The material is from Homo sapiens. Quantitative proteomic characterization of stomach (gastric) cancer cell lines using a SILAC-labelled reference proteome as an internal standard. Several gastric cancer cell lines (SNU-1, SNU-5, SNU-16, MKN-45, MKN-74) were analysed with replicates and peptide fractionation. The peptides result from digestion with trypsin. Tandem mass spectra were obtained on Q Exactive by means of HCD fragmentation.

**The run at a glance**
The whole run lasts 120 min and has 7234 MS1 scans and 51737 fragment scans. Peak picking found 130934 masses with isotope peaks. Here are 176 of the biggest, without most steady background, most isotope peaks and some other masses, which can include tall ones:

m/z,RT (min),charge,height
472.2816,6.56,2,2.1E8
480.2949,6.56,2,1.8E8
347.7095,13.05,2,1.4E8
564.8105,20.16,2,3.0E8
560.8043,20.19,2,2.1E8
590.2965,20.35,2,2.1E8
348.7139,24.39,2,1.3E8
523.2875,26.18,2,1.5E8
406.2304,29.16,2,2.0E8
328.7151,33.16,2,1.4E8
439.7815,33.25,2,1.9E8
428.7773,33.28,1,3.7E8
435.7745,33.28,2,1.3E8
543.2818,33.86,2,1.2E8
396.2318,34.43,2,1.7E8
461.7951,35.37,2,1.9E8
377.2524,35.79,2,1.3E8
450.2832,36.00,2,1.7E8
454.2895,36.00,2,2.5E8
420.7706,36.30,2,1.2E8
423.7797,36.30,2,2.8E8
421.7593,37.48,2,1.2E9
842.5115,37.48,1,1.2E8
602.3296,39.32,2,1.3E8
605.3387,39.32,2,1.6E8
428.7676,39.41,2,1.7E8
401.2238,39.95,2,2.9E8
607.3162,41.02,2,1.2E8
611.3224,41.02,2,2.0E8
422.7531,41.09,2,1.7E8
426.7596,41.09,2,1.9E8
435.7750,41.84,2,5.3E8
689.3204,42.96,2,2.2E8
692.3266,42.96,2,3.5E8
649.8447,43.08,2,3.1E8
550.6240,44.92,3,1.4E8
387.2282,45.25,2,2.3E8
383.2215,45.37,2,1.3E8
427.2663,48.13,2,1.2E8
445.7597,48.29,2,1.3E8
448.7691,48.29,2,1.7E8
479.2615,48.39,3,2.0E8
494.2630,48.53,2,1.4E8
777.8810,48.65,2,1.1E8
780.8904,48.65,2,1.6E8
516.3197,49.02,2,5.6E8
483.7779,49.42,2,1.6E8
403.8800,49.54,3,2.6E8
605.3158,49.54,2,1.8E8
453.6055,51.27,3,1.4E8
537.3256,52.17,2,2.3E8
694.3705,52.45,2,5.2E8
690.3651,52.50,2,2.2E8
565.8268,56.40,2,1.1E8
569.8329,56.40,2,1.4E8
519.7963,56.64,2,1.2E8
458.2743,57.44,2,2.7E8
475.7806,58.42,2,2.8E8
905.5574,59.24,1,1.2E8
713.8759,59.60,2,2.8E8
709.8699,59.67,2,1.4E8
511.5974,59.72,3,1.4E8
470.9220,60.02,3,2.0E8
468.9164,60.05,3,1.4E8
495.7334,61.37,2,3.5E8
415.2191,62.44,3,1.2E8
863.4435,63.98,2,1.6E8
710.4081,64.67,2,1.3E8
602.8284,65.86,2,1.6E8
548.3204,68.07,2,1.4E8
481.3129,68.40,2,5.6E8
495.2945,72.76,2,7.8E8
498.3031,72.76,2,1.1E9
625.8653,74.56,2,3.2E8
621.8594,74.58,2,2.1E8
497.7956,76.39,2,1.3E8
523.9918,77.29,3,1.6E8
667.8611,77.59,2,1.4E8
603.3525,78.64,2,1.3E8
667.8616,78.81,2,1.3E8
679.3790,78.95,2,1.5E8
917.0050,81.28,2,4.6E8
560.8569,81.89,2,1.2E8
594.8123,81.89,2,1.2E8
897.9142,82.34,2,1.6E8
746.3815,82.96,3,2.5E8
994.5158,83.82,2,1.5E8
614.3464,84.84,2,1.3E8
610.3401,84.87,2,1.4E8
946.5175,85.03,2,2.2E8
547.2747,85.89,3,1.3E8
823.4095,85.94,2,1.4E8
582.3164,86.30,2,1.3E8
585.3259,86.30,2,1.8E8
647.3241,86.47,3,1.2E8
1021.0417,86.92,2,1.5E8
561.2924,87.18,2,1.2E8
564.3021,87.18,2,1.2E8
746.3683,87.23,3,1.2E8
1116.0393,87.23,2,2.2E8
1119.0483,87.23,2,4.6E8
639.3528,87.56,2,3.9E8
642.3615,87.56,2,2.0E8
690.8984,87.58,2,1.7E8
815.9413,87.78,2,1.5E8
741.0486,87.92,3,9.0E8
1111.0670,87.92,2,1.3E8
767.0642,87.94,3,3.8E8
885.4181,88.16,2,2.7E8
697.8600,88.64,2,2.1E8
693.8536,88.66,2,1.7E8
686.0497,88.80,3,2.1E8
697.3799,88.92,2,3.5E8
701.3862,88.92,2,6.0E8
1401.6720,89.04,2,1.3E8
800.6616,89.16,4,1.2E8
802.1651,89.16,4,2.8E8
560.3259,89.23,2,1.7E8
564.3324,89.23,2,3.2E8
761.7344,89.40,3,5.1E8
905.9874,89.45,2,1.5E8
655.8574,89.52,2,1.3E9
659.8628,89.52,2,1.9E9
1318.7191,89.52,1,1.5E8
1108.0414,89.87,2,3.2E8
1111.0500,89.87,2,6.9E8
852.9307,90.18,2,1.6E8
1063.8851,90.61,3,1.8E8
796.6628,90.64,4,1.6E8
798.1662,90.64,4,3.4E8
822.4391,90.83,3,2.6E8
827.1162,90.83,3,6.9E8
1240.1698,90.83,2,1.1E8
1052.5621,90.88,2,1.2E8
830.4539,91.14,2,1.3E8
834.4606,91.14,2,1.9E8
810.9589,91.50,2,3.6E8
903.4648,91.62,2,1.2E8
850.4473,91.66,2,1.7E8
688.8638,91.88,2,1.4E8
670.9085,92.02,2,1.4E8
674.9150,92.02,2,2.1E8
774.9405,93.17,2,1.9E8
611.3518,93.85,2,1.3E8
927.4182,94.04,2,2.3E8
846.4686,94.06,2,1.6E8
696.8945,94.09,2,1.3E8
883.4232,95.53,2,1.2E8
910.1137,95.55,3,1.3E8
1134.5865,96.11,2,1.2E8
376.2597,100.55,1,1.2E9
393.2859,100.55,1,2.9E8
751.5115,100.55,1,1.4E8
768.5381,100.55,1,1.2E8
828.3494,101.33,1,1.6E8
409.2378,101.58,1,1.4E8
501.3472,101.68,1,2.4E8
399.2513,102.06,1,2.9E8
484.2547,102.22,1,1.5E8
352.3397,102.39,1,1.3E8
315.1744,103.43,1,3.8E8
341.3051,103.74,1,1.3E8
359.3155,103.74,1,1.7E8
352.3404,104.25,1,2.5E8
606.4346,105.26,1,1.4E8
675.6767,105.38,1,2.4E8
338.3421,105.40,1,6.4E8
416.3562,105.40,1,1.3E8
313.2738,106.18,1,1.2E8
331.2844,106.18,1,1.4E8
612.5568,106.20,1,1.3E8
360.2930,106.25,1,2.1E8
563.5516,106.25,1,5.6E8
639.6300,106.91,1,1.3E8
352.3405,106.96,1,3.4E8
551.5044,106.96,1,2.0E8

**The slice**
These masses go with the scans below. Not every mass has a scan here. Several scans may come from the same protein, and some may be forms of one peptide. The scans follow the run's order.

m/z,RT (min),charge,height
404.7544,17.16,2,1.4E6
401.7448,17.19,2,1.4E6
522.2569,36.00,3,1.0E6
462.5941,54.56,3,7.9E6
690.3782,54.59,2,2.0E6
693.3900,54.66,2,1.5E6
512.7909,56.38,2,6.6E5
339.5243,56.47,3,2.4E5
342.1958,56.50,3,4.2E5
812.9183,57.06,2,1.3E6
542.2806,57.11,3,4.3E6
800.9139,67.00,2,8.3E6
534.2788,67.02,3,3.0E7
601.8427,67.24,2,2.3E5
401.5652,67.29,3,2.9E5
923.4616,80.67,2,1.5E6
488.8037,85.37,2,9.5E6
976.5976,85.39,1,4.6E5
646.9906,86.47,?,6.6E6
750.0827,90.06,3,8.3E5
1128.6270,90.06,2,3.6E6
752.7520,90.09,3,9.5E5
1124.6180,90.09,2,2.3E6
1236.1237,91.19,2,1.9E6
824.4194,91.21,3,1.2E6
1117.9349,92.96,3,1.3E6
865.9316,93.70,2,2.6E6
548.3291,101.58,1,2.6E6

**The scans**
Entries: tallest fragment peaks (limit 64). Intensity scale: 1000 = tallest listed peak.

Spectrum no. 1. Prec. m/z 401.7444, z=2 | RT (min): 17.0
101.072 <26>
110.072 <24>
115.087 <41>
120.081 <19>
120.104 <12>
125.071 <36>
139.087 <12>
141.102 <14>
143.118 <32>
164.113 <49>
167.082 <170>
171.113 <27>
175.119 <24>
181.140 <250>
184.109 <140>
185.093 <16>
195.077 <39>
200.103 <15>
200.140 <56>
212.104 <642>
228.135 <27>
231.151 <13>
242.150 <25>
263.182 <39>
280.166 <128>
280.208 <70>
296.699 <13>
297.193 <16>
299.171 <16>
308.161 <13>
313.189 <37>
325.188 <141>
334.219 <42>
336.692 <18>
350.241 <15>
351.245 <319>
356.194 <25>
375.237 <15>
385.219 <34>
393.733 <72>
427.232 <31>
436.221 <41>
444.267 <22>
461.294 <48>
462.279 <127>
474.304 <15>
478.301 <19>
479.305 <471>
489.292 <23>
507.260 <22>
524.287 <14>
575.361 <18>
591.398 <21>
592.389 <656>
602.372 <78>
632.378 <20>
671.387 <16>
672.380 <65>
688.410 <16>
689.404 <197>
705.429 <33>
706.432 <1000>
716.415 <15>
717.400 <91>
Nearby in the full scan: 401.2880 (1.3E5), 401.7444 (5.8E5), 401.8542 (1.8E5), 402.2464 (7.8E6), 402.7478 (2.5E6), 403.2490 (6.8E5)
Best candidate: LGSAVVTR (90%)
Peak annotations: {"a(2)": 143.118, "b(2)": 171.113, "y(1)": 175.119, "y(7)-NH3^2+": 336.692, "y(3)": 375.237, "y(4)": 474.304, "y(6)": 632.378, "y(7)-H2O": 671.387, "y(7)-NH3": 672.380, "y(7)": 689.404}

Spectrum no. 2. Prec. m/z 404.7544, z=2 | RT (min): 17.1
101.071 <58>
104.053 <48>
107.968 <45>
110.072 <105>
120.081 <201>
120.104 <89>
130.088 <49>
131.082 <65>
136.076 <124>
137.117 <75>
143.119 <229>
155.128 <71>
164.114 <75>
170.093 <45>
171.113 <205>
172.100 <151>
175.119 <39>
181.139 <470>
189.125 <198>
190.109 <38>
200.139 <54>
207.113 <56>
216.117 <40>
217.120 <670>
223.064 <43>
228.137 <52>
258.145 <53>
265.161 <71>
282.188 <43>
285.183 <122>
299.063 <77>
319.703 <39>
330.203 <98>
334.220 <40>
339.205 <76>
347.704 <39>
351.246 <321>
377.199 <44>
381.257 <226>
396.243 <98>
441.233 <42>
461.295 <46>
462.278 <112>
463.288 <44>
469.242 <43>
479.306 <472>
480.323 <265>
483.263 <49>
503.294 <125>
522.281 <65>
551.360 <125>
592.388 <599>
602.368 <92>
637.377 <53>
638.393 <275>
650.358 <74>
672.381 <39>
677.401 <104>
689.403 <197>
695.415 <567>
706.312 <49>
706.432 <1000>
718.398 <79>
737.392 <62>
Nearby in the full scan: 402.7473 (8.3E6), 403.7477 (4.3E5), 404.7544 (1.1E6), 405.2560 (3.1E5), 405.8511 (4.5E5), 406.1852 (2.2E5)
Against scan 1, this peptide measures about 6.02 Da heavier. Shared peaks include scan 1's b(2). Moved by the same mass: that scan's y(1) to 181.139, y(3) to 381.257, y(4) to 480.323, y(6) to 638.393, y(7) to 695.415.
Best candidate: LGSAVVTR(+6) (99%)
Peak annotations: {"a(2)": 143.119, "y(1)-NH3": 164.114, "b(2)": 171.113, "y(1)": 181.139, "b(3)": 258.145, "y(2)-NH3": 265.161, "y(2)": 282.188, "y(6)^2+": 319.703, "y(7)-H2O^2+": 339.205, "y(3)": 381.257, "precursor-NH3^2+": 396.243, "y(4)": 480.323, "y(5)": 551.360, "y(6)": 638.393, "y(7)-H2O": 677.401, "y(7)": 695.415}

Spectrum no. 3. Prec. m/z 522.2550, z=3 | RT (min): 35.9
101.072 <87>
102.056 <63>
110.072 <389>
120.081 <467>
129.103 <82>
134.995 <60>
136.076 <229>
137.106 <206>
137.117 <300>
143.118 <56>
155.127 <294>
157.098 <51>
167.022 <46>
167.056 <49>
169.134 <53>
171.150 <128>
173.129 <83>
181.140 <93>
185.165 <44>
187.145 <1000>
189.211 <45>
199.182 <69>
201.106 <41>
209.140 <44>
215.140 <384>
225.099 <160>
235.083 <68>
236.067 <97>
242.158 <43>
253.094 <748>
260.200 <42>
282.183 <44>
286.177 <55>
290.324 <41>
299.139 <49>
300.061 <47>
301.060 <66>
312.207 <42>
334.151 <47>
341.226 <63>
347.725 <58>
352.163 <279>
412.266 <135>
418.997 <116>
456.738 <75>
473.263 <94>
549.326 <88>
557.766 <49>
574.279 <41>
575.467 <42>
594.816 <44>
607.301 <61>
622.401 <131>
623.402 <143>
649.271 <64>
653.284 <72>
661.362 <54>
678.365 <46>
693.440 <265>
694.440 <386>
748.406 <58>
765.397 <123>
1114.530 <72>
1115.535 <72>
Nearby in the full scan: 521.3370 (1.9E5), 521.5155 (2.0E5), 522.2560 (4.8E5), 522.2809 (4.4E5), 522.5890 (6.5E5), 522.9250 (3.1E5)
Best candidate: DHVVSDFSEHGSLK(+8) (99%)
Peak annotations: {"immonium E": 102.056, "immonium H": 110.072, "immonium F": 120.081, "y(1)-H2O": 137.117, "y(1)": 155.127, "a(2)": 225.099, "b(2)-H2O": 235.083, "b(2)": 253.094, "internal VVS": 286.177, "b(3)-H2O": 334.151, "b(3)": 352.163, "y(4)": 412.266, "y(8)^2+": 456.738, "y(5)": 549.326, "y(10)^2+": 557.766, "y(11)^2+": 607.301, "b(12)^2+": 649.271, "b(6)": 653.284, "y(6)": 678.365, "y(7)": 765.397, "y(10)": 1114.530, "y(10) isotope": 1115.535}

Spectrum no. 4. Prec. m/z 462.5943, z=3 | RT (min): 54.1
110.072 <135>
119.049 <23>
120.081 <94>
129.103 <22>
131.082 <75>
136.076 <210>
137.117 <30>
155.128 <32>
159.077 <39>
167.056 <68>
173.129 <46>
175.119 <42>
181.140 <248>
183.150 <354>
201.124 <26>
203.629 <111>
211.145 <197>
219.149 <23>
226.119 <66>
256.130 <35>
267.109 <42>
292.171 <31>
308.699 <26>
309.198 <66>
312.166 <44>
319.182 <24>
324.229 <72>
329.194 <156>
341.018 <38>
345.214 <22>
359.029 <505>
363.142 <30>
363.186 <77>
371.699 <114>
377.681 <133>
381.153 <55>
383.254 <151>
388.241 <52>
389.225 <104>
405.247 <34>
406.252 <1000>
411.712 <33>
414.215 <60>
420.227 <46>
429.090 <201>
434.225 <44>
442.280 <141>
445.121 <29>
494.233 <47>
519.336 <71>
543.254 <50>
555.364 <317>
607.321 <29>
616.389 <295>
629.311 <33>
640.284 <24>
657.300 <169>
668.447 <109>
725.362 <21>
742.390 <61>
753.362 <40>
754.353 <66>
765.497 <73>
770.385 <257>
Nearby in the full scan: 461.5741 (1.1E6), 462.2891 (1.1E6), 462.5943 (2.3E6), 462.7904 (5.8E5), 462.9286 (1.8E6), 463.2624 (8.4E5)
Best candidate: YLHENLPIPQR(+6) (99%)
Peak annotations: {"immonium H": 110.072, "immonium Y": 136.076, "y(1)": 181.140, "internal LP-CO": 183.150, "y(3)^2+": 203.629, "internal LP": 211.145, "internal PQ": 226.119, "internal HE": 267.109, "y(2)-NH3": 292.171, "y(5)^2+": 308.699, "y(2)": 309.198, "internal LPI": 324.229, "internal HEN-H2O": 363.142, "internal HEN": 381.153, "y(3)-H2O": 388.241, "y(3)-NH3": 389.225, "y(3)": 406.252, "b(3)": 414.215, "b(7)^2+": 434.225, "internal LHEN": 494.233, "y(4)": 519.336, "b(4)": 543.254, "y(5)": 616.389, "b(5)": 657.300, "a(6)": 742.390, "b(6)-NH3": 753.362, "b(6)": 770.385}

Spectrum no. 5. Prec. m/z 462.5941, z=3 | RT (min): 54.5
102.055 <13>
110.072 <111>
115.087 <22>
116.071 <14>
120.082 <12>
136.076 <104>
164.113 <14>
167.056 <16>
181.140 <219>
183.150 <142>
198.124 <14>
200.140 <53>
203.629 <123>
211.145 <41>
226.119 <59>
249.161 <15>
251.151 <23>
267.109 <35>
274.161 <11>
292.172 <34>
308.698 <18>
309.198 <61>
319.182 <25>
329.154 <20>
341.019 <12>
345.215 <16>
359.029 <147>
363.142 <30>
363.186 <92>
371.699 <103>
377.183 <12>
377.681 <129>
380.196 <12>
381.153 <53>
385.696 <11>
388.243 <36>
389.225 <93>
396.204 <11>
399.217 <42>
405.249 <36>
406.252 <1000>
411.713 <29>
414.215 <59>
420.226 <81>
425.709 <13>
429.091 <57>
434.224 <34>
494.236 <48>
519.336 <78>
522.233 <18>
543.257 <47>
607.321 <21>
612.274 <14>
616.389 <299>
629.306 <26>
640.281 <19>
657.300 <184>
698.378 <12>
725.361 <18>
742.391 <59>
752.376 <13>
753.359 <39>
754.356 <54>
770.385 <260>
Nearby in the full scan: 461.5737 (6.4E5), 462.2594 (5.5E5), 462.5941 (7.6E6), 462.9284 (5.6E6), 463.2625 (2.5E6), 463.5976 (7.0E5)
Same precursor as scan 4 and at about the same time. Shared peaks include that scan's b(7)^2+, y(1), y(2), y(3), y(3)^2+, y(4), y(5) and y(5)^2+.
Best candidate: YLHENLPIPQR(+6) (99%)
Peak annotations: {"immonium E": 102.055, "immonium H": 110.072, "immonium Y": 136.076, "y(1)-NH3": 164.113, "y(1)": 181.140, "internal LP-CO": 183.150, "internal PQ-CO": 198.124, "y(3)^2+": 203.629, "internal LP": 211.145, "internal PQ": 226.119, "a(2)": 249.161, "internal LH": 251.151, "internal HE": 267.109, "y(2)-NH3": 292.172, "y(5)^2+": 308.698, "y(2)": 309.198, "b(5)^2+": 329.154, "internal HEN-H2O": 363.142, "b(6)-NH3^2+": 377.183, "internal LHE": 380.196, "internal HEN": 381.153, "b(6)^2+": 385.696, "y(3)-H2O": 388.243, "y(3)-NH3": 389.225, "b(3)-H2O": 396.204, "y(3)": 406.252, "b(3)": 414.215, "b(7)-NH3^2+": 425.709, "b(7)^2+": 434.224, "internal LHEN": 494.236, "y(4)": 519.336, "b(4)": 543.257, "y(5)": 616.389, "a(5)": 629.306, "b(5)": 657.300, "a(6)": 742.391, "b(6)-H2O": 752.376, "b(6)-NH3": 753.359, "b(6)": 770.385}

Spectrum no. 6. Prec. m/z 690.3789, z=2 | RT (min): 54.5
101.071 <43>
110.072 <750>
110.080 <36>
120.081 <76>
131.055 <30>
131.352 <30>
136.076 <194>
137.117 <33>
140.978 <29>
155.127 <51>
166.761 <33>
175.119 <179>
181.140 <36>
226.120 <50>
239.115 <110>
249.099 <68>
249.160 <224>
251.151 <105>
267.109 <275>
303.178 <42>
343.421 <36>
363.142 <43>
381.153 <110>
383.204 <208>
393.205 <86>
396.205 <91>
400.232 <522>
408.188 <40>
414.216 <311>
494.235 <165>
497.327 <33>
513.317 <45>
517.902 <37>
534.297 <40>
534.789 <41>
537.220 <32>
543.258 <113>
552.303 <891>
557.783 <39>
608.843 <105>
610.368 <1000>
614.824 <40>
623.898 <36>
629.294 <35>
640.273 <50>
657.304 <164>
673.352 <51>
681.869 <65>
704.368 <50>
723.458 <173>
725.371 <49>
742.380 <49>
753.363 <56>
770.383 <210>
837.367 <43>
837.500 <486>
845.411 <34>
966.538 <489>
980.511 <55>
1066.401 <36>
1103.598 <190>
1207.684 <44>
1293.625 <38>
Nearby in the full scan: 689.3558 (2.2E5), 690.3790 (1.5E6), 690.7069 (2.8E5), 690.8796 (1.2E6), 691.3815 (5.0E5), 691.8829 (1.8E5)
Compared with scan 5, the neutral mass is about 6.02 Da lighter. Recurring here: that scan's b(3), b(4), b(5) and b(6). Moved by the same mass: that scan's y(1) to 175.119, y(2) to 303.178, y(3) to 400.232, y(4) to 513.317, y(5) to 610.368.
Best candidate: YLHENLPIPQR (99%)
Peak annotations: {"immonium Q": 101.071, "immonium H": 110.072, "immonium Y": 136.076, "y(1)": 175.119, "internal PQ": 226.120, "internal HE-CO": 239.115, "internal HE-H2O": 249.099, "a(2)": 249.160, "internal LH": 251.151, "internal HE": 267.109, "y(2)": 303.178, "internal HEN-H2O": 363.142, "internal HEN": 381.153, "y(3)-NH3": 383.204, "b(3)-H2O": 396.205, "y(3)": 400.232, "b(3)": 414.216, "internal LHEN": 494.235, "y(4)": 513.317, "b(4)": 543.258, "y(9)^2+": 552.303, "y(10)^2+": 608.843, "y(5)": 610.368, "b(5)-NH3": 640.273, "b(5)": 657.304, "precursor-NH3^2+": 681.869, "y(6)": 723.458, "b(6)-NH3": 753.363, "b(6)": 770.383, "y(7)": 837.500, "y(8)": 966.538, "b(8)": 980.511, "y(9)": 1103.598}

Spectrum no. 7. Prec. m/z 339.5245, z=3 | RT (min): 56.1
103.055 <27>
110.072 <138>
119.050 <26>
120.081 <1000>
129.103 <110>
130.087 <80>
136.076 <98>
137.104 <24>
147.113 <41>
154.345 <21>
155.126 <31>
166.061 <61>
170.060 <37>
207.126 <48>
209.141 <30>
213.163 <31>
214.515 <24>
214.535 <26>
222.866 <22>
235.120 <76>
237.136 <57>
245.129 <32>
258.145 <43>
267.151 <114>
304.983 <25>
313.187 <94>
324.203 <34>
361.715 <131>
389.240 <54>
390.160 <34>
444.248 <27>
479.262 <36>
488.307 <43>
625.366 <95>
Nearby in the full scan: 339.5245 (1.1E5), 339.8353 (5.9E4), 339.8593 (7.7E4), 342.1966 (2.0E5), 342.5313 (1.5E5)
Best candidate: FFPHVLEK (99%)
Peak annotations: {"immonium H": 110.072, "immonium F": 120.081, "y(1)-H2O": 129.103, "y(1)-NH3": 130.087, "y(1)": 147.113, "internal PH-CO": 207.126, "internal HV-CO": 209.141, "internal PH": 235.120, "internal HV": 237.136, "internal FP": 245.129, "y(2)-H2O": 258.145, "a(2)": 267.151, "y(5)^2+": 313.187, "y(6)^2+": 361.715, "y(3)": 389.240, "internal HVLE": 479.262, "y(4)": 488.307, "y(5)": 625.366}

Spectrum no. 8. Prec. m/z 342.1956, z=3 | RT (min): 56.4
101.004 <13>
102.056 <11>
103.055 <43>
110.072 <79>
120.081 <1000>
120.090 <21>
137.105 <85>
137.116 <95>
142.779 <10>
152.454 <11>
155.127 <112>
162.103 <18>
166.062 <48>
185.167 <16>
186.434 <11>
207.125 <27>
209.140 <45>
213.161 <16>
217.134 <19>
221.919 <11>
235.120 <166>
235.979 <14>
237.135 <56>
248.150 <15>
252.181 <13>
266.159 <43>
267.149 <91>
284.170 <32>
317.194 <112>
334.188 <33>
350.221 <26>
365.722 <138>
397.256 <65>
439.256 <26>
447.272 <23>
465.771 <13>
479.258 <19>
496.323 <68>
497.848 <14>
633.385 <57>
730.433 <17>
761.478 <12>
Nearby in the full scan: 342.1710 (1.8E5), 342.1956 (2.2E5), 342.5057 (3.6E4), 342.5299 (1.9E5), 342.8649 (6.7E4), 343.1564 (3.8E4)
Relative to scan 7, this peptide measures about 8.01 Da heavier. Moved by the same mass, divided by the ion's charge: scan 7's y(1) to 155.127, y(3) to 397.256, y(4) to 496.323, y(5) to 633.385, y(5)^2+ to 317.194.
Best candidate: FFPHVLEK(+8) (99%)
Peak annotations: {"immonium E": 102.056, "immonium H": 110.072, "immonium F": 120.081, "y(1)-H2O": 137.116, "y(1)": 155.127, "internal VL-CO": 185.167, "internal PH-CO": 207.125, "internal HV-CO": 209.140, "internal VL": 213.161, "internal PH": 235.120, "internal HV": 237.135, "y(2)-H2O": 266.159, "a(2)": 267.149, "y(2)": 284.170, "y(5)^2+": 317.194, "internal PHV": 334.188, "internal HVL": 350.221, "y(6)^2+": 365.722, "y(3)": 397.256, "y(7)^2+": 439.256, "internal PHVL": 447.272, "y(4)": 496.323, "y(5)": 633.385, "y(6)": 730.433}

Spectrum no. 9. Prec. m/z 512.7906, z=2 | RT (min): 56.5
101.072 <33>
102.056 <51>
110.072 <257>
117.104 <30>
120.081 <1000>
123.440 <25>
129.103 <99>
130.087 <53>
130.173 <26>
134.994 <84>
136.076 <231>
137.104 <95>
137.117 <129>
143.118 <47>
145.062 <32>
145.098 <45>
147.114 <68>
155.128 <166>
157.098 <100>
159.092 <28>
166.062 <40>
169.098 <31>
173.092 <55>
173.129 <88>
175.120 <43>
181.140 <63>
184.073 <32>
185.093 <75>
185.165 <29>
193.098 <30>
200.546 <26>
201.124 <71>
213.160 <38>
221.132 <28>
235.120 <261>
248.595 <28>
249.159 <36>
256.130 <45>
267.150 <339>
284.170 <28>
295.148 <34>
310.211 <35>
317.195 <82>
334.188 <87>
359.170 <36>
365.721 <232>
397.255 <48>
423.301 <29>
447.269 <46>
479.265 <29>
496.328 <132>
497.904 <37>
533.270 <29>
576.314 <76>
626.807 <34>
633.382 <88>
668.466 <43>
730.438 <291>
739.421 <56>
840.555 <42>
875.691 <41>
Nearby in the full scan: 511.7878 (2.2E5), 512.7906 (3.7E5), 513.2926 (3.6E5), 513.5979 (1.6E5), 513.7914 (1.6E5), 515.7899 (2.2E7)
The same neutral mass as scan 8, in a different charge state and at about the same time. The peaks in common include that scan's y(1), y(2), y(3), y(4), y(5), y(5)^2+, y(6) and y(6)^2+.
Best candidate: FFPHVLEK(+8) (99%)
Peak annotations: {"immonium E": 102.056, "immonium H": 110.072, "immonium F": 120.081, "y(1)-H2O": 137.117, "y(1)": 155.128, "internal VL-CO": 185.165, "internal VL": 213.160, "internal PH": 235.120, "b(4)-H2O^2+": 256.130, "a(2)": 267.150, "y(2)": 284.170, "b(2)": 295.148, "y(5)^2+": 317.195, "internal PHV": 334.188, "y(6)^2+": 365.721, "y(3)": 397.255, "internal HVLE": 479.265, "y(4)": 496.328, "internal PHVLE": 576.314, "y(5)": 633.382, "y(6)": 730.438}

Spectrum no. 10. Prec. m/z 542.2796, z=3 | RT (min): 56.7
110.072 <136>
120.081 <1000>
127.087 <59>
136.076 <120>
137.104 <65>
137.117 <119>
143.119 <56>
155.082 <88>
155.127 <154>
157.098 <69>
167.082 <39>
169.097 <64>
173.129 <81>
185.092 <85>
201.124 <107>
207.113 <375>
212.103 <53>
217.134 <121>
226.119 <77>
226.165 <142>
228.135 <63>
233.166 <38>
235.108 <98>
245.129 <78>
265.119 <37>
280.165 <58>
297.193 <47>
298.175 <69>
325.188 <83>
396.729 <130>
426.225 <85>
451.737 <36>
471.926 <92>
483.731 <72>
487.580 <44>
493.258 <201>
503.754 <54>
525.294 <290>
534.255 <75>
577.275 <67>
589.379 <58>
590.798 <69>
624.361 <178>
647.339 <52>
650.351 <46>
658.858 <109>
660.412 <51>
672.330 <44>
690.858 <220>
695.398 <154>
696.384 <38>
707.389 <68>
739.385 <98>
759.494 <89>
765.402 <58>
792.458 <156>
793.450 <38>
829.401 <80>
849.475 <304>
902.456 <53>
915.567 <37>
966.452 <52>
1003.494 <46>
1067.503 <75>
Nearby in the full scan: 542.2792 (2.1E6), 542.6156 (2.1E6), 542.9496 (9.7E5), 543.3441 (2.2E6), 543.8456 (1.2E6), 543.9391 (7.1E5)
Best candidate: FPSLLTHNENM(ox)VAK(+8) (99%)
Peak annotations: {"immonium H": 110.072, "immonium F": 120.081, "y(1)-H2O": 137.117, "y(1)": 155.127, "a(2)": 217.134, "y(2)": 226.165, "b(2)": 245.129, "internal PSL-H2O": 280.165, "internal PSL": 298.175, "y(8)^2+": 483.731, "y(13)^3+": 493.258, "y(9)^2+": 534.255, "y(10)^2+": 590.798, "y(11)^2+": 647.339, "y(12)-CH4SO^2+": 658.858, "y(12)^2+": 690.858, "y(13)^2+": 739.385, "y(7)-CH4SO": 765.402, "y(7)": 829.401, "y(8)-CH4SO": 902.456, "y(8)": 966.452, "y(9)": 1067.503}

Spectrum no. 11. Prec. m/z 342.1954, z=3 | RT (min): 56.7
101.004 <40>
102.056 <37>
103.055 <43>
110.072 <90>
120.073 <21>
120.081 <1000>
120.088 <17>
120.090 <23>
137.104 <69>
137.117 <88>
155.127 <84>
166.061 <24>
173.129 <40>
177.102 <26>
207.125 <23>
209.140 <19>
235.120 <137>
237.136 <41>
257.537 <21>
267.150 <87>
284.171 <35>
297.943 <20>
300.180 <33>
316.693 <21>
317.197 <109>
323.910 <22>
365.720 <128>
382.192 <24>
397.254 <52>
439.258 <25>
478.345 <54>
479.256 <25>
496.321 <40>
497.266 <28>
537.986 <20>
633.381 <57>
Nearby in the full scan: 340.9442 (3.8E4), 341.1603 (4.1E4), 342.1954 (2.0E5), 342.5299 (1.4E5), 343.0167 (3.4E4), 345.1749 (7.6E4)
Same precursor as scan 8 and at about the same time. Shared peaks include scan 8's y(1), y(2), y(3), y(4), y(5), y(5)^2+, y(6)^2+ and y(7)^2+.
Best candidate: FFPHVLEK(+8) (99%)
Peak annotations: {"immonium E": 102.056, "immonium H": 110.072, "immonium F": 120.081, "y(1)-H2O": 137.117, "y(1)": 155.127, "internal PH-CO": 207.125, "internal HV-CO": 209.140, "internal PH": 235.120, "internal HV": 237.136, "a(2)": 267.150, "y(2)": 284.171, "y(5)^2+": 317.197, "y(6)^2+": 365.720, "y(3)": 397.254, "y(7)^2+": 439.258, "y(4)": 496.321, "y(5)": 633.381}

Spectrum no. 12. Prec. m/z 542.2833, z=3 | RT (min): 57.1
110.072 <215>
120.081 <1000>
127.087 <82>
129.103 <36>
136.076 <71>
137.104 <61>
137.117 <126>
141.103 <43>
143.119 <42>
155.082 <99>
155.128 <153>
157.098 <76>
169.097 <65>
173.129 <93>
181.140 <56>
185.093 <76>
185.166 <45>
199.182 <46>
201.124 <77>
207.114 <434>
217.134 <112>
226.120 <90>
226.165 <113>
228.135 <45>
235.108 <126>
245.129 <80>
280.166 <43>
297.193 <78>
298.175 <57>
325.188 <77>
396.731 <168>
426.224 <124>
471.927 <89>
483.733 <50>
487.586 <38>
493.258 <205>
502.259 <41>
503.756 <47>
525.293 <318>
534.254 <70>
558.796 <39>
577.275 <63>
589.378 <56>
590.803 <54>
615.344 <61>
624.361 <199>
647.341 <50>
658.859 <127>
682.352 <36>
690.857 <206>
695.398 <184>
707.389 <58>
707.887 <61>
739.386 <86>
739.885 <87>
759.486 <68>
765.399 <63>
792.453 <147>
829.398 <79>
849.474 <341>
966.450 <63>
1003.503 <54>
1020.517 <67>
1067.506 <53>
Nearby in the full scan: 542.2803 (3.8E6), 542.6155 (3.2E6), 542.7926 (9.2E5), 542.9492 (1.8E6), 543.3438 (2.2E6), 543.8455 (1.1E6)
Same precursor as scan 10 and at about the same time. Recurring here: that scan's y(8)^2+, y(9), y(9)^2+, y(10)^2+, y(11)^2+, y(12)^2+, y(13)^2+ and y(13)^3+.
Best candidate: FPSLLTHNENM(ox)VAK(+8) (99%)
Peak annotations: {"immonium H": 110.072, "immonium F": 120.081, "y(1)-H2O": 137.117, "y(1)": 155.128, "a(2)": 217.134, "y(2)": 226.165, "b(2)": 245.129, "internal PSL-H2O": 280.166, "internal PSL": 298.175, "y(8)^2+": 483.733, "y(13)^3+": 493.258, "y(9)-CH4SO^2+": 502.259, "y(9)^2+": 534.254, "y(10)-CH4SO^2+": 558.796, "y(10)^2+": 590.803, "y(11)-CH4SO^2+": 615.344, "y(11)^2+": 647.341, "y(12)-CH4SO^2+": 658.859, "y(12)^2+": 690.857, "y(13)-CH4SO^2+": 707.389, "y(13)-CH4SO^2+ isotope": 707.887, "y(13)^2+": 739.386, "y(13)^2+ isotope": 739.885, "y(7)-CH4SO": 765.399, "y(7)": 829.398, "y(8)": 966.450, "y(9)-CH4SO": 1003.503, "y(9)": 1067.506}

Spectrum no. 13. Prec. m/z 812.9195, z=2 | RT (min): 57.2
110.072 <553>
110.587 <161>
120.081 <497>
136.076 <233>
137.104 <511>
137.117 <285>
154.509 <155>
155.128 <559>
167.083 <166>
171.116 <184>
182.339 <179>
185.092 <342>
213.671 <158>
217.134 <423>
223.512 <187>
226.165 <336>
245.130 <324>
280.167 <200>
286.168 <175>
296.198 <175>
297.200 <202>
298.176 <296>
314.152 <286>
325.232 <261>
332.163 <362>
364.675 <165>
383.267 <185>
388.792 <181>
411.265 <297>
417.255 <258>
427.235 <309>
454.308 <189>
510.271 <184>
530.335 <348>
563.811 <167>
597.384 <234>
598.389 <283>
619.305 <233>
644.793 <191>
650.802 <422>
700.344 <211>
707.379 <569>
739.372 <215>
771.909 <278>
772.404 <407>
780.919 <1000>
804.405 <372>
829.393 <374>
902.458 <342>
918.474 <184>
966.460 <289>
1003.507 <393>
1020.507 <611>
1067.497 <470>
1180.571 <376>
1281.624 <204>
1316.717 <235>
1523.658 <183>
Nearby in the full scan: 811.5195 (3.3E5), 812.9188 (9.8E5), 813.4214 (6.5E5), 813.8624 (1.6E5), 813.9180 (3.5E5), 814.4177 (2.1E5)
Same neutral mass as scan 12, at another charge and at about the same time. Recurring here: scan 12's b(2), y(1), y(2), y(7), y(8), y(9) and y(13)^2+.
Best candidate: FPSLLTHNENM(ox)VAK(+8) (99%)
Peak annotations: {"immonium H": 110.072, "immonium F": 120.081, "y(1)-H2O": 137.117, "y(1)": 155.128, "a(2)": 217.134, "y(2)": 226.165, "b(2)": 245.130, "internal PSL-H2O": 280.167, "internal PSL": 298.176, "b(3)-H2O": 314.152, "y(3)": 325.232, "b(3)": 332.163, "b(4)-H2O": 427.235, "b(11)^2+": 650.802, "b(12)^2+": 700.344, "y(13)-CH4SO^2+": 707.379, "y(13)^2+": 739.372, "precursor-CH4SO^2+": 780.919, "precursor-NH3^2+": 804.405, "y(7)": 829.393, "y(8)-CH4SO": 902.458, "y(8)": 966.460, "y(9)-CH4SO": 1003.507, "y(9)": 1067.497, "y(10)": 1180.571}

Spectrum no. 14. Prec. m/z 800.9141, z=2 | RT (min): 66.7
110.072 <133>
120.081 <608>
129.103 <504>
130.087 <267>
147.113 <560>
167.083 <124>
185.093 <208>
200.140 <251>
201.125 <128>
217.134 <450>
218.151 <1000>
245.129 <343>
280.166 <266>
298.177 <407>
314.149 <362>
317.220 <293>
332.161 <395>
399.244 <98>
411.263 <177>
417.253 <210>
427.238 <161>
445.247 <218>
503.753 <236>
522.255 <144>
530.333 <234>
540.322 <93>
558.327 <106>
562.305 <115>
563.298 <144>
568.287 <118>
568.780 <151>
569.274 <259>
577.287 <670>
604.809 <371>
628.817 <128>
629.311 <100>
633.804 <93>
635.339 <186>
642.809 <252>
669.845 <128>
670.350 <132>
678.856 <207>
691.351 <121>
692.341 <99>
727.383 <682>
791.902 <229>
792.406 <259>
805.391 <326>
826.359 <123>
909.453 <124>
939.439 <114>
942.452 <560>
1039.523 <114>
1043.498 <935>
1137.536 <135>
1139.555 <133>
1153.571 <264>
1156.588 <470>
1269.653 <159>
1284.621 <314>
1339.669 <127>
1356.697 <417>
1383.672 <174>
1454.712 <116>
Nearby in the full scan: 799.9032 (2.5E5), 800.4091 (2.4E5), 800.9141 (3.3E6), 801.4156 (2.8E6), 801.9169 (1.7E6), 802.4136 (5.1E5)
Against scan 10, this peptide measures about 24.00 Da lighter. Recurring here: scan 10's b(2). Moved by the same mass, divided by the ion's charge: that scan's y(7) to 805.391, y(8) to 942.452, y(9) to 1043.498, y(9)^2+ to 522.255, y(11)^2+ to 635.339.
Best candidate: FPSLLTHNENMVAK (99%)
Peak annotations: {"immonium H": 110.072, "immonium F": 120.081, "y(1)-H2O": 129.103, "y(1)-NH3": 130.087, "y(1)": 147.113, "internal PS-H2O": 167.083, "internal PS": 185.093, "y(2)-H2O": 200.140, "y(2)-NH3": 201.125, "a(2)": 217.134, "y(2)": 218.151, "b(2)": 245.129, "internal PSL-H2O": 280.166, "internal PSL": 298.177, "b(3)-H2O": 314.149, "y(3)": 317.220, "b(3)": 332.161, "internal PSLL": 411.263, "a(4)": 417.253, "b(4)-H2O": 427.238, "b(4)": 445.247, "y(9)^2+": 522.255, "a(5)": 530.333, "b(5)-H2O": 540.322, "b(5)": 558.327, "y(5)": 562.305, "b(10)-H2O^2+": 568.287, "b(10)-NH3^2+": 568.780, "b(10)^2+": 577.287, "b(11)-H2O^2+": 633.804, "y(11)^2+": 635.339, "b(11)^2+": 642.809, "y(12)-H2O^2+": 669.845, "y(12)-NH3^2+": 670.350, "y(12)^2+": 678.856, "y(6)": 691.351, "b(12)^2+": 692.341, "y(13)^2+": 727.383, "precursor-H2O^2+": 791.902, "precursor-NH3^2+": 792.406, "y(7)": 805.391, "y(8)": 942.452, "b(9)": 1039.523, "y(9)": 1043.498, "y(10)-NH3": 1139.555, "b(10)": 1153.571, "y(10)": 1156.588, "y(11)": 1269.653, "b(11)": 1284.621, "y(12)-NH3": 1339.669, "y(12)": 1356.697, "b(12)": 1383.672, "b(13)": 1454.712}

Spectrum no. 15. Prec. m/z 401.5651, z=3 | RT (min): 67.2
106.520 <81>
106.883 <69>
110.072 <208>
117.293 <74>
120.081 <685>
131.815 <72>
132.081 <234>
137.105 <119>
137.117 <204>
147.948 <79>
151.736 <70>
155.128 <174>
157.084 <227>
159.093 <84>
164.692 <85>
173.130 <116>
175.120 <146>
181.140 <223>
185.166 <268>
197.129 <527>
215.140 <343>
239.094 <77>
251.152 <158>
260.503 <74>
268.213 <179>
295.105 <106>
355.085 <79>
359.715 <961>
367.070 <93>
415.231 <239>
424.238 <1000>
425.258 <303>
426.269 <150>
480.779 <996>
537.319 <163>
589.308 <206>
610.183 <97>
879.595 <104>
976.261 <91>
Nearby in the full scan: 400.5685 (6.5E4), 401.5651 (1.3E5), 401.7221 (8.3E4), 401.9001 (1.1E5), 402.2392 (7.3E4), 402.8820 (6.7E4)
Best candidate: ELLEMR(+6)PFR(+6) (99%)
Peak annotations: {"immonium F": 120.081, "y(1)": 181.140, "a(2)": 215.140, "y(5)^2+": 359.715, "y(6)-H2O^2+": 415.231, "y(6)^2+": 424.238, "y(3)": 425.258, "y(7)^2+": 480.779, "y(8)^2+": 537.319}

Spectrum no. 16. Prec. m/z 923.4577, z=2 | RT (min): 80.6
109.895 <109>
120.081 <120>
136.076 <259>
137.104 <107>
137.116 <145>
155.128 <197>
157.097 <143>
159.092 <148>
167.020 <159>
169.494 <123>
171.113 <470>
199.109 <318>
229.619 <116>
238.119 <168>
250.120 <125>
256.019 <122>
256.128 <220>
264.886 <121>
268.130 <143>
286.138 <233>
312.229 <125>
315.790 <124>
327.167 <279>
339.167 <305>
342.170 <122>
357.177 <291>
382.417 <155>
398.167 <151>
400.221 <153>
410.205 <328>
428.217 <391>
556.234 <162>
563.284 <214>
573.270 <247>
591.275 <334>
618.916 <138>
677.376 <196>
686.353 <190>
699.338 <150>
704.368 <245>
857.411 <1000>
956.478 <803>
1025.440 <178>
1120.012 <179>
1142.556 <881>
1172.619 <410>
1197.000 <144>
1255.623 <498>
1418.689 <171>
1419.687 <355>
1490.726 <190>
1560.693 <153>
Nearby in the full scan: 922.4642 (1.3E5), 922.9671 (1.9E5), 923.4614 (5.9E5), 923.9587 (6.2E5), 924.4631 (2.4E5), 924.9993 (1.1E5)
Best candidate: TPSAAYLWVGTGASEAEK(+8) (99%)
Peak annotations: {"immonium Y": 136.076, "y(1)-H2O": 137.116, "y(1)": 155.128, "internal VG": 157.097, "immonium W": 159.092, "a(2)": 171.113, "b(2)": 199.109, "internal PSA-H2O": 238.119, "internal PSA": 256.128, "b(3)-H2O": 268.130, "b(3)": 286.138, "internal PSAA": 327.167, "b(4)-H2O": 339.167, "b(4)": 357.177, "a(5)": 400.221, "b(5)-H2O": 410.205, "b(5)": 428.217, "a(6)": 563.284, "b(6)-H2O": 573.270, "b(6)": 591.275, "b(7)-H2O": 686.353, "y(7)": 699.338, "b(7)": 704.368, "y(9)": 857.411, "y(10)": 956.478, "y(11)": 1142.556, "y(12)": 1255.623, "y(13)": 1418.689}

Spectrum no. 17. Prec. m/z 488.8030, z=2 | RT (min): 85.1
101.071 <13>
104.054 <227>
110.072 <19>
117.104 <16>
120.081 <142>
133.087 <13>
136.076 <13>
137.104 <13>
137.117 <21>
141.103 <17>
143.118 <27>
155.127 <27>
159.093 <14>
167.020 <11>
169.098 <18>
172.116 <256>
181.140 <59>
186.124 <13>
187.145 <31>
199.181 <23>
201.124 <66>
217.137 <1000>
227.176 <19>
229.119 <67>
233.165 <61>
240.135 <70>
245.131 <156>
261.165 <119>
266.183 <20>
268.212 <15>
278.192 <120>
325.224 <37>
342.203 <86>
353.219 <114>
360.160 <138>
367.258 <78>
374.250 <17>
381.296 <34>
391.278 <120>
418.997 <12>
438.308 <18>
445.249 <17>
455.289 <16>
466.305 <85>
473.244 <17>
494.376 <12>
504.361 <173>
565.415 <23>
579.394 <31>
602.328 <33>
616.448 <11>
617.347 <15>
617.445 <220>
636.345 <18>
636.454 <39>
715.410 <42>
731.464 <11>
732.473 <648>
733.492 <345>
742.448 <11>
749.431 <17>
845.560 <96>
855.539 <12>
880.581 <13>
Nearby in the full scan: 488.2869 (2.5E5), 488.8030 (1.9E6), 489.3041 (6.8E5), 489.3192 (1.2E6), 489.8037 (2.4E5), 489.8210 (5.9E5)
Best candidate: MIDLIIPR(+6) (99%)
Peak annotations: {"immonium M": 104.054, "y(1)": 181.140, "internal LI-CO": 199.181, "internal ID-CO": 201.124, "a(2)": 217.137, "internal LI": 227.176, "internal ID": 229.119, "b(2)": 245.131, "y(2)-NH3": 261.165, "y(2)": 278.192, "internal IDL": 342.203, "b(3)": 360.160, "y(3)-NH3": 374.250, "y(3)": 391.278, "a(4)": 445.249, "internal IDLI": 455.289, "b(4)": 473.244, "y(4)": 504.361, "y(5)": 617.445, "y(6)": 732.473, "y(7)": 845.560}

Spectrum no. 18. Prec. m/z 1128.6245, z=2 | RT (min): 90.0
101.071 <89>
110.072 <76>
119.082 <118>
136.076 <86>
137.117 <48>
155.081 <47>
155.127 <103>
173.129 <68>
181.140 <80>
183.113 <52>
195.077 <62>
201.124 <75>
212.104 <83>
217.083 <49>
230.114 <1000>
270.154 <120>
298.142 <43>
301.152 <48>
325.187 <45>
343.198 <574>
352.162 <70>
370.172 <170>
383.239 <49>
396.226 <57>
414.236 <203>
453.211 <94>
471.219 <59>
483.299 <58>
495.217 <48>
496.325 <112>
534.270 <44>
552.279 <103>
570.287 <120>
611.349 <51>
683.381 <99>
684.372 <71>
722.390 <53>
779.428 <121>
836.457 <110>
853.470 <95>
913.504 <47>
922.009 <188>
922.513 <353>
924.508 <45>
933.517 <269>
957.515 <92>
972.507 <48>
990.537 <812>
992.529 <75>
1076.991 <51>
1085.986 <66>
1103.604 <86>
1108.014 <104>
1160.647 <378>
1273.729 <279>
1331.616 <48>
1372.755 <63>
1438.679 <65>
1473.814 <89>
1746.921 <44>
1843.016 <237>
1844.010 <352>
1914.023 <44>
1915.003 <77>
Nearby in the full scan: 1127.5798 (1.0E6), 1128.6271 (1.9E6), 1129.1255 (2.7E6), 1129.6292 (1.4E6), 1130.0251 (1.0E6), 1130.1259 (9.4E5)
Best candidate: TQIAPGSQTVLGIGPGPADLIDK(+8) (99%)
Peak annotations: {"immonium Q": 101.071, "y(1)-H2O": 137.117, "internal PG": 155.081, "y(1)": 155.127, "internal TV-CO": 173.129, "internal TV-H2O": 183.113, "internal TV": 201.124, "b(2)-H2O": 212.104, "b(2)": 230.114, "y(2)": 270.154, "b(3)-H2O": 325.187, "b(3)": 343.198, "internal PGSQ": 370.172, "y(3)": 383.239, "b(4)-H2O": 396.226, "b(4)": 414.236, "internal PGSQT": 471.219, "y(4)": 496.325, "internal PGSQTV": 570.287, "y(5)": 611.349, "y(8)": 836.457, "y(19)-NH3^2+": 913.504, "y(19)^2+": 922.009, "y(19)^2+ isotope": 922.513, "y(9)": 933.517, "y(20)^2+": 957.515, "y(10)": 990.537, "y(12)": 1160.647, "y(13)": 1273.729, "y(19)": 1843.016, "y(19) isotope": 1844.010, "y(20)": 1914.023}

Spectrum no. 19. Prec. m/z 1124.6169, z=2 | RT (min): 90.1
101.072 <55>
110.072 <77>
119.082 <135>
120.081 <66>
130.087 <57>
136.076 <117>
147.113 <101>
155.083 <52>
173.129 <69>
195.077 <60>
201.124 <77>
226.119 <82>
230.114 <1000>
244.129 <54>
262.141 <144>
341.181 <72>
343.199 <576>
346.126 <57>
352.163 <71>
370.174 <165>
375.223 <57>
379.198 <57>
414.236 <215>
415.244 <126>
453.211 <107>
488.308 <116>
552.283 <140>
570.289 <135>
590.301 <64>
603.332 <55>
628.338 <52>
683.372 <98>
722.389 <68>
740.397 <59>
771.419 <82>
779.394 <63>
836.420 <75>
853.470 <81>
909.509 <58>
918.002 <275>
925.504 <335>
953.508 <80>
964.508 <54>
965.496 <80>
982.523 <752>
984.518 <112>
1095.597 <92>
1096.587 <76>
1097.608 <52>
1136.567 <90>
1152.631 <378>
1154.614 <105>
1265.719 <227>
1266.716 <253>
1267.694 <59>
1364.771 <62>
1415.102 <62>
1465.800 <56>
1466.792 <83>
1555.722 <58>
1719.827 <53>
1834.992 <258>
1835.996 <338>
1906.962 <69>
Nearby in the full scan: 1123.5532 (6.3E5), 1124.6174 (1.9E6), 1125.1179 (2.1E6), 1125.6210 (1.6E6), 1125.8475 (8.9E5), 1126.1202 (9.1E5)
Relative to scan 18, this peptide measures about 8.02 Da lighter. The peaks in common include that scan's b(2), b(3) and b(4). Shifted by that mass: that scan's y(1) to 147.113, y(2) to 262.141, y(3) to 375.223, y(4) to 488.308, y(5) to 603.332.
Best candidate: TQIAPGSQTVLGIGPGPADLIDK (99%)
Peak annotations: {"immonium Q": 101.072, "y(1)-NH3": 130.087, "y(1)": 147.113, "internal PG": 155.083, "internal TV-CO": 173.129, "internal TV": 201.124, "internal APG": 226.119, "b(2)": 230.114, "y(2)-H2O": 244.129, "y(2)": 262.141, "b(3)": 343.199, "internal PGSQ": 370.174, "y(3)": 375.223, "b(4)": 414.236, "y(4)": 488.308, "internal PGSQTV": 570.289, "y(5)": 603.332, "y(7)": 771.419, "y(19)^2+": 918.002, "y(9)": 925.504, "y(20)^2+": 953.508, "y(10)-H2O": 964.508, "b(10)-H2O": 965.496, "y(10)": 982.523, "y(11)": 1095.597, "b(11)": 1096.587, "y(12)": 1152.631, "y(13)": 1265.719, "b(13)": 1266.716, "y(14)": 1364.771, "y(15)": 1465.800, "y(15) isotope": 1466.792, "y(19)": 1834.992, "y(19) isotope": 1835.996}

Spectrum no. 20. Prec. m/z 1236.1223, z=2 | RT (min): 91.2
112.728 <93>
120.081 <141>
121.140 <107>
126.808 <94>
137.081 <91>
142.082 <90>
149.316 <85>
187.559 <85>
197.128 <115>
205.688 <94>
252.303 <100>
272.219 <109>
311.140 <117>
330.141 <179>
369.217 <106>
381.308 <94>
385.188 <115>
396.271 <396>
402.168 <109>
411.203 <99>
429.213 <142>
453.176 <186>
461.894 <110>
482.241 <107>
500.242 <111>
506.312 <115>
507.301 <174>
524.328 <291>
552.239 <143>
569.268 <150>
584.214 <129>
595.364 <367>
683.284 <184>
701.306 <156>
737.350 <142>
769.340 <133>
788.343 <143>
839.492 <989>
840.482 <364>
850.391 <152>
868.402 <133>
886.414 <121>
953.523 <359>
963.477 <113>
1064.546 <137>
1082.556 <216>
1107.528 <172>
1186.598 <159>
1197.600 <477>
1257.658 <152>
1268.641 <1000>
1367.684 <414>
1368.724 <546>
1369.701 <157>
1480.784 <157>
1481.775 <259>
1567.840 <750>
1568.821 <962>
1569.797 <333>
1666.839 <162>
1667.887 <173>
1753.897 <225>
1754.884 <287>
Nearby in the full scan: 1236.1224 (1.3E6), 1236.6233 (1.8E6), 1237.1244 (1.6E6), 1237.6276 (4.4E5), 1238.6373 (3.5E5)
Best candidate: VSNGAGTMSVSLVADENPFAQGALK(+8) (99%)
Peak annotations: {"immonium F": 120.081, "internal SNGA": 330.141, "y(4)": 396.271, "b(5)-H2O": 411.203, "b(5)": 429.213, "y(5)-NH3": 507.301, "y(5)": 524.328, "b(7)-H2O": 569.268, "y(6)": 595.364, "y(8)": 839.492, "b(10)-H2O": 886.414, "y(9)": 953.523, "y(10)-H2O": 1064.546, "y(10)": 1082.556, "y(24)^2+": 1186.598, "y(11)": 1197.600, "y(12)": 1268.641, "y(13)": 1367.684, "y(14)": 1480.784, "y(14) isotope": 1481.775, "y(15)": 1567.840, "y(17)": 1753.897}

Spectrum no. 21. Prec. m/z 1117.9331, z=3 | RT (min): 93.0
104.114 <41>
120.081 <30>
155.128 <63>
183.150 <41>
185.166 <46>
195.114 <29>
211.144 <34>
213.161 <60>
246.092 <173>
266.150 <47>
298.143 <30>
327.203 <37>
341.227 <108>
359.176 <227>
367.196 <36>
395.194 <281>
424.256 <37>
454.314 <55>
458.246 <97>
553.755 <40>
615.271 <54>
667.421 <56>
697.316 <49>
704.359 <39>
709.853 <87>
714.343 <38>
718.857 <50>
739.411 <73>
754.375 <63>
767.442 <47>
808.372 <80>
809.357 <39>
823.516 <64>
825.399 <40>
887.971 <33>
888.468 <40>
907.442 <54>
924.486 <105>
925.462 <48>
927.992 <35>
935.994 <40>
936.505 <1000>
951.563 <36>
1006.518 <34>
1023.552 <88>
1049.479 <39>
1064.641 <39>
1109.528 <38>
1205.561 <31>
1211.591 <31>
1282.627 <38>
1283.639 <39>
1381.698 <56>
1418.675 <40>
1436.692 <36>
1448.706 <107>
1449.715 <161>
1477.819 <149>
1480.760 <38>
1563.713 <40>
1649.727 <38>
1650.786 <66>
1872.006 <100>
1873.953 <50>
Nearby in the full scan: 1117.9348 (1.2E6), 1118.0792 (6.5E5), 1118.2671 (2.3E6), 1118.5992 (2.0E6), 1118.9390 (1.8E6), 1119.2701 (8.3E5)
Best candidate: MNIVPIVNTNDAVVPPAEPNSDLQGVNVISVK(+8) (99%)
Peak annotations: {"y(1)": 155.128, "internal PI-CO": 183.150, "internal IV-CO": 185.166, "internal PP": 195.114, "internal PI": 211.144, "internal IV": 213.161, "b(2)": 246.092, "internal PPA": 266.150, "internal NIV": 327.203, "y(3)": 341.227, "b(3)": 359.176, "internal PPAE": 395.194, "internal NIVP": 424.256, "y(4)": 454.314, "b(4)": 458.246, "y(6)": 667.421, "y(14)^2+": 739.411, "b(7)": 767.442, "y(8)": 823.516, "y(17)^2+": 887.971, "y(17)^2+ isotope": 888.468, "y(18)-NH3^2+": 927.992, "y(18)^2+": 936.505, "y(9)": 951.563, "y(10)": 1064.641, "b(11)": 1211.591, "b(12)": 1282.627, "b(12) isotope": 1283.639, "b(13)": 1381.698, "y(14)": 1477.819, "b(14)": 1480.760, "y(18)": 1872.006}

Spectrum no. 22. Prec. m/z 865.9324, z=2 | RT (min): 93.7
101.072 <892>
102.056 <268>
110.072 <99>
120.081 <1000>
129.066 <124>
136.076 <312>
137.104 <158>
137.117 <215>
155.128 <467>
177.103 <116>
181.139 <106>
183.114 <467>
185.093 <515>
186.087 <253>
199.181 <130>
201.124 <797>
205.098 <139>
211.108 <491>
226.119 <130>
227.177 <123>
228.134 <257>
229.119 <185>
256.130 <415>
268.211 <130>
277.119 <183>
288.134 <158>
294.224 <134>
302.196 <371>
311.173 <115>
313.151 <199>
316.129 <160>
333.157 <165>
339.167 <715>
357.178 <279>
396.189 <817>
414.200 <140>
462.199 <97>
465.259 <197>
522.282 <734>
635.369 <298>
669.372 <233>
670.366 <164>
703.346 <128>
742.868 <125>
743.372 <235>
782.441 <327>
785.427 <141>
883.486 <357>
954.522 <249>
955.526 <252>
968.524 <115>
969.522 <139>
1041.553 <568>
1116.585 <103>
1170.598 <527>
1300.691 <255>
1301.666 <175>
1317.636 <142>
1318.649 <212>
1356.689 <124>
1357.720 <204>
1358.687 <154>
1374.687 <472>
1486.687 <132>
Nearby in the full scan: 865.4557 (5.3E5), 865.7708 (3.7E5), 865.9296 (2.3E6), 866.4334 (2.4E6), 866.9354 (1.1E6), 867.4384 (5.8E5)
Best candidate: EVQGFESATFLGYFK(+8) (99%)
Peak annotations: {"immonium Q": 101.072, "a(1)": 102.056, "immonium F": 120.081, "immonium Y": 136.076, "y(1)-H2O": 137.117, "y(1)": 155.128, "internal GF-CO": 177.103, "internal QG": 186.087, "a(2)": 201.124, "internal GF": 205.098, "b(2)-H2O": 211.108, "internal VQ": 228.134, "b(2)": 229.119, "internal FE": 277.119, "y(2)": 302.196, "internal QGF": 333.157, "b(3)-H2O": 339.167, "b(3)": 357.178, "b(4)-H2O": 396.189, "b(4)": 414.200, "internal QGFE": 462.199, "y(3)": 465.259, "y(4)": 522.282, "y(5)": 635.369, "y(13)-H2O^2+": 742.868, "y(6)": 782.441, "y(7)": 883.486, "y(8)": 954.522, "y(8) isotope": 955.526, "y(9)": 1041.553, "y(10)": 1170.598, "y(12)-H2O": 1356.689, "y(12)": 1374.687}

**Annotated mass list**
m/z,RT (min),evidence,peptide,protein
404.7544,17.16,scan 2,LGSAVVTR(+6),ALDH18A1
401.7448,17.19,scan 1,LGSAVVTR,ALDH18A1
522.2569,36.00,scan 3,DHVVSDFSEHGSLK(+8),ALDH18A1
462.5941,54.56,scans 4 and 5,YLHENLPIPQR(+6),ALDH18A1
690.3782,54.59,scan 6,YLHENLPIPQR,ALDH18A1
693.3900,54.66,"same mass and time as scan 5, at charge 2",YLHENLPIPQR(+6),ALDH18A1
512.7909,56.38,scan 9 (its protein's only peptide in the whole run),FFPHVLEK(+8),GINS4 (rests on one peptide)
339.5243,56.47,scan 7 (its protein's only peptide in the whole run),FFPHVLEK,GINS4 (rests on one peptide)
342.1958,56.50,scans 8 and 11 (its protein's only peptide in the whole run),FFPHVLEK(+8),GINS4 (rests on one peptide)
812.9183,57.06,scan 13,FPSLLTHNENM(ox)VAK(+8),RPL10A
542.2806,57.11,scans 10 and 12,FPSLLTHNENM(ox)VAK(+8),RPL10A
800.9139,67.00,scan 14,FPSLLTHNENMVAK,RPL10A
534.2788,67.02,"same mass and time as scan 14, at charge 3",FPSLLTHNENMVAK,RPL10A
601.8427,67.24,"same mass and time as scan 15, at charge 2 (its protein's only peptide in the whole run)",ELLEMR(+6)PFR(+6),ACTR5 (rests on one peptide)
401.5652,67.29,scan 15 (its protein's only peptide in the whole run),ELLEMR(+6)PFR(+6),ACTR5 (rests on one peptide)
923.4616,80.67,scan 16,TPSAAYLWVGTGASEAEK(+8),GSN
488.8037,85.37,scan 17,MIDLIIPR(+6),ALDH18A1
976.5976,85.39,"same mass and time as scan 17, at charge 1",MIDLIIPR(+6),ALDH18A1
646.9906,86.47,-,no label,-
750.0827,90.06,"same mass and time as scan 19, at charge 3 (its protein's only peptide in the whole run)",TQIAPGSQTVLGIGPGPADLIDK,PTRH2 (rests on one peptide)
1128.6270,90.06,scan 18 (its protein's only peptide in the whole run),TQIAPGSQTVLGIGPGPADLIDK(+8),PTRH2 (rests on one peptide)
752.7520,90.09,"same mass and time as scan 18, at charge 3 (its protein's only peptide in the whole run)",TQIAPGSQTVLGIGPGPADLIDK(+8),PTRH2 (rests on one peptide)
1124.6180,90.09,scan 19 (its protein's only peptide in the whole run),TQIAPGSQTVLGIGPGPADLIDK,PTRH2 (rests on one peptide)
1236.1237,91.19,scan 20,VSNGAGTMSVSLVADENPFAQGALK(+8),GSN
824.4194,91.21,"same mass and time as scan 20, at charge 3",VSNGAGTMSVSLVADENPFAQGALK(+8),GSN
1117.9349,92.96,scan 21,MNIVPIVNTNDAVVPPAEPNSDLQGVNVISVK(+8),ALDH18A1
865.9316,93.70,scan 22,EVQGFESATFLGYFK(+8),GSN
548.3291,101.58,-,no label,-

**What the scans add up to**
- Scans 1, 2, 3, 4, 5, 6, 17 and 21: 5 peptides of Delta-1-pyrroline-5-carboxylate synthase (ALDH18A1, P54886). These scans cover residues 77-84, 213-244, 551-558 and 768-792 of its 795 residues.
- Scans 16, 20 and 22: 3 peptides of Gelsolin (GSN, P06396). These scans cover residues 148-162, 303-327 and 598-615 of its 782 residues.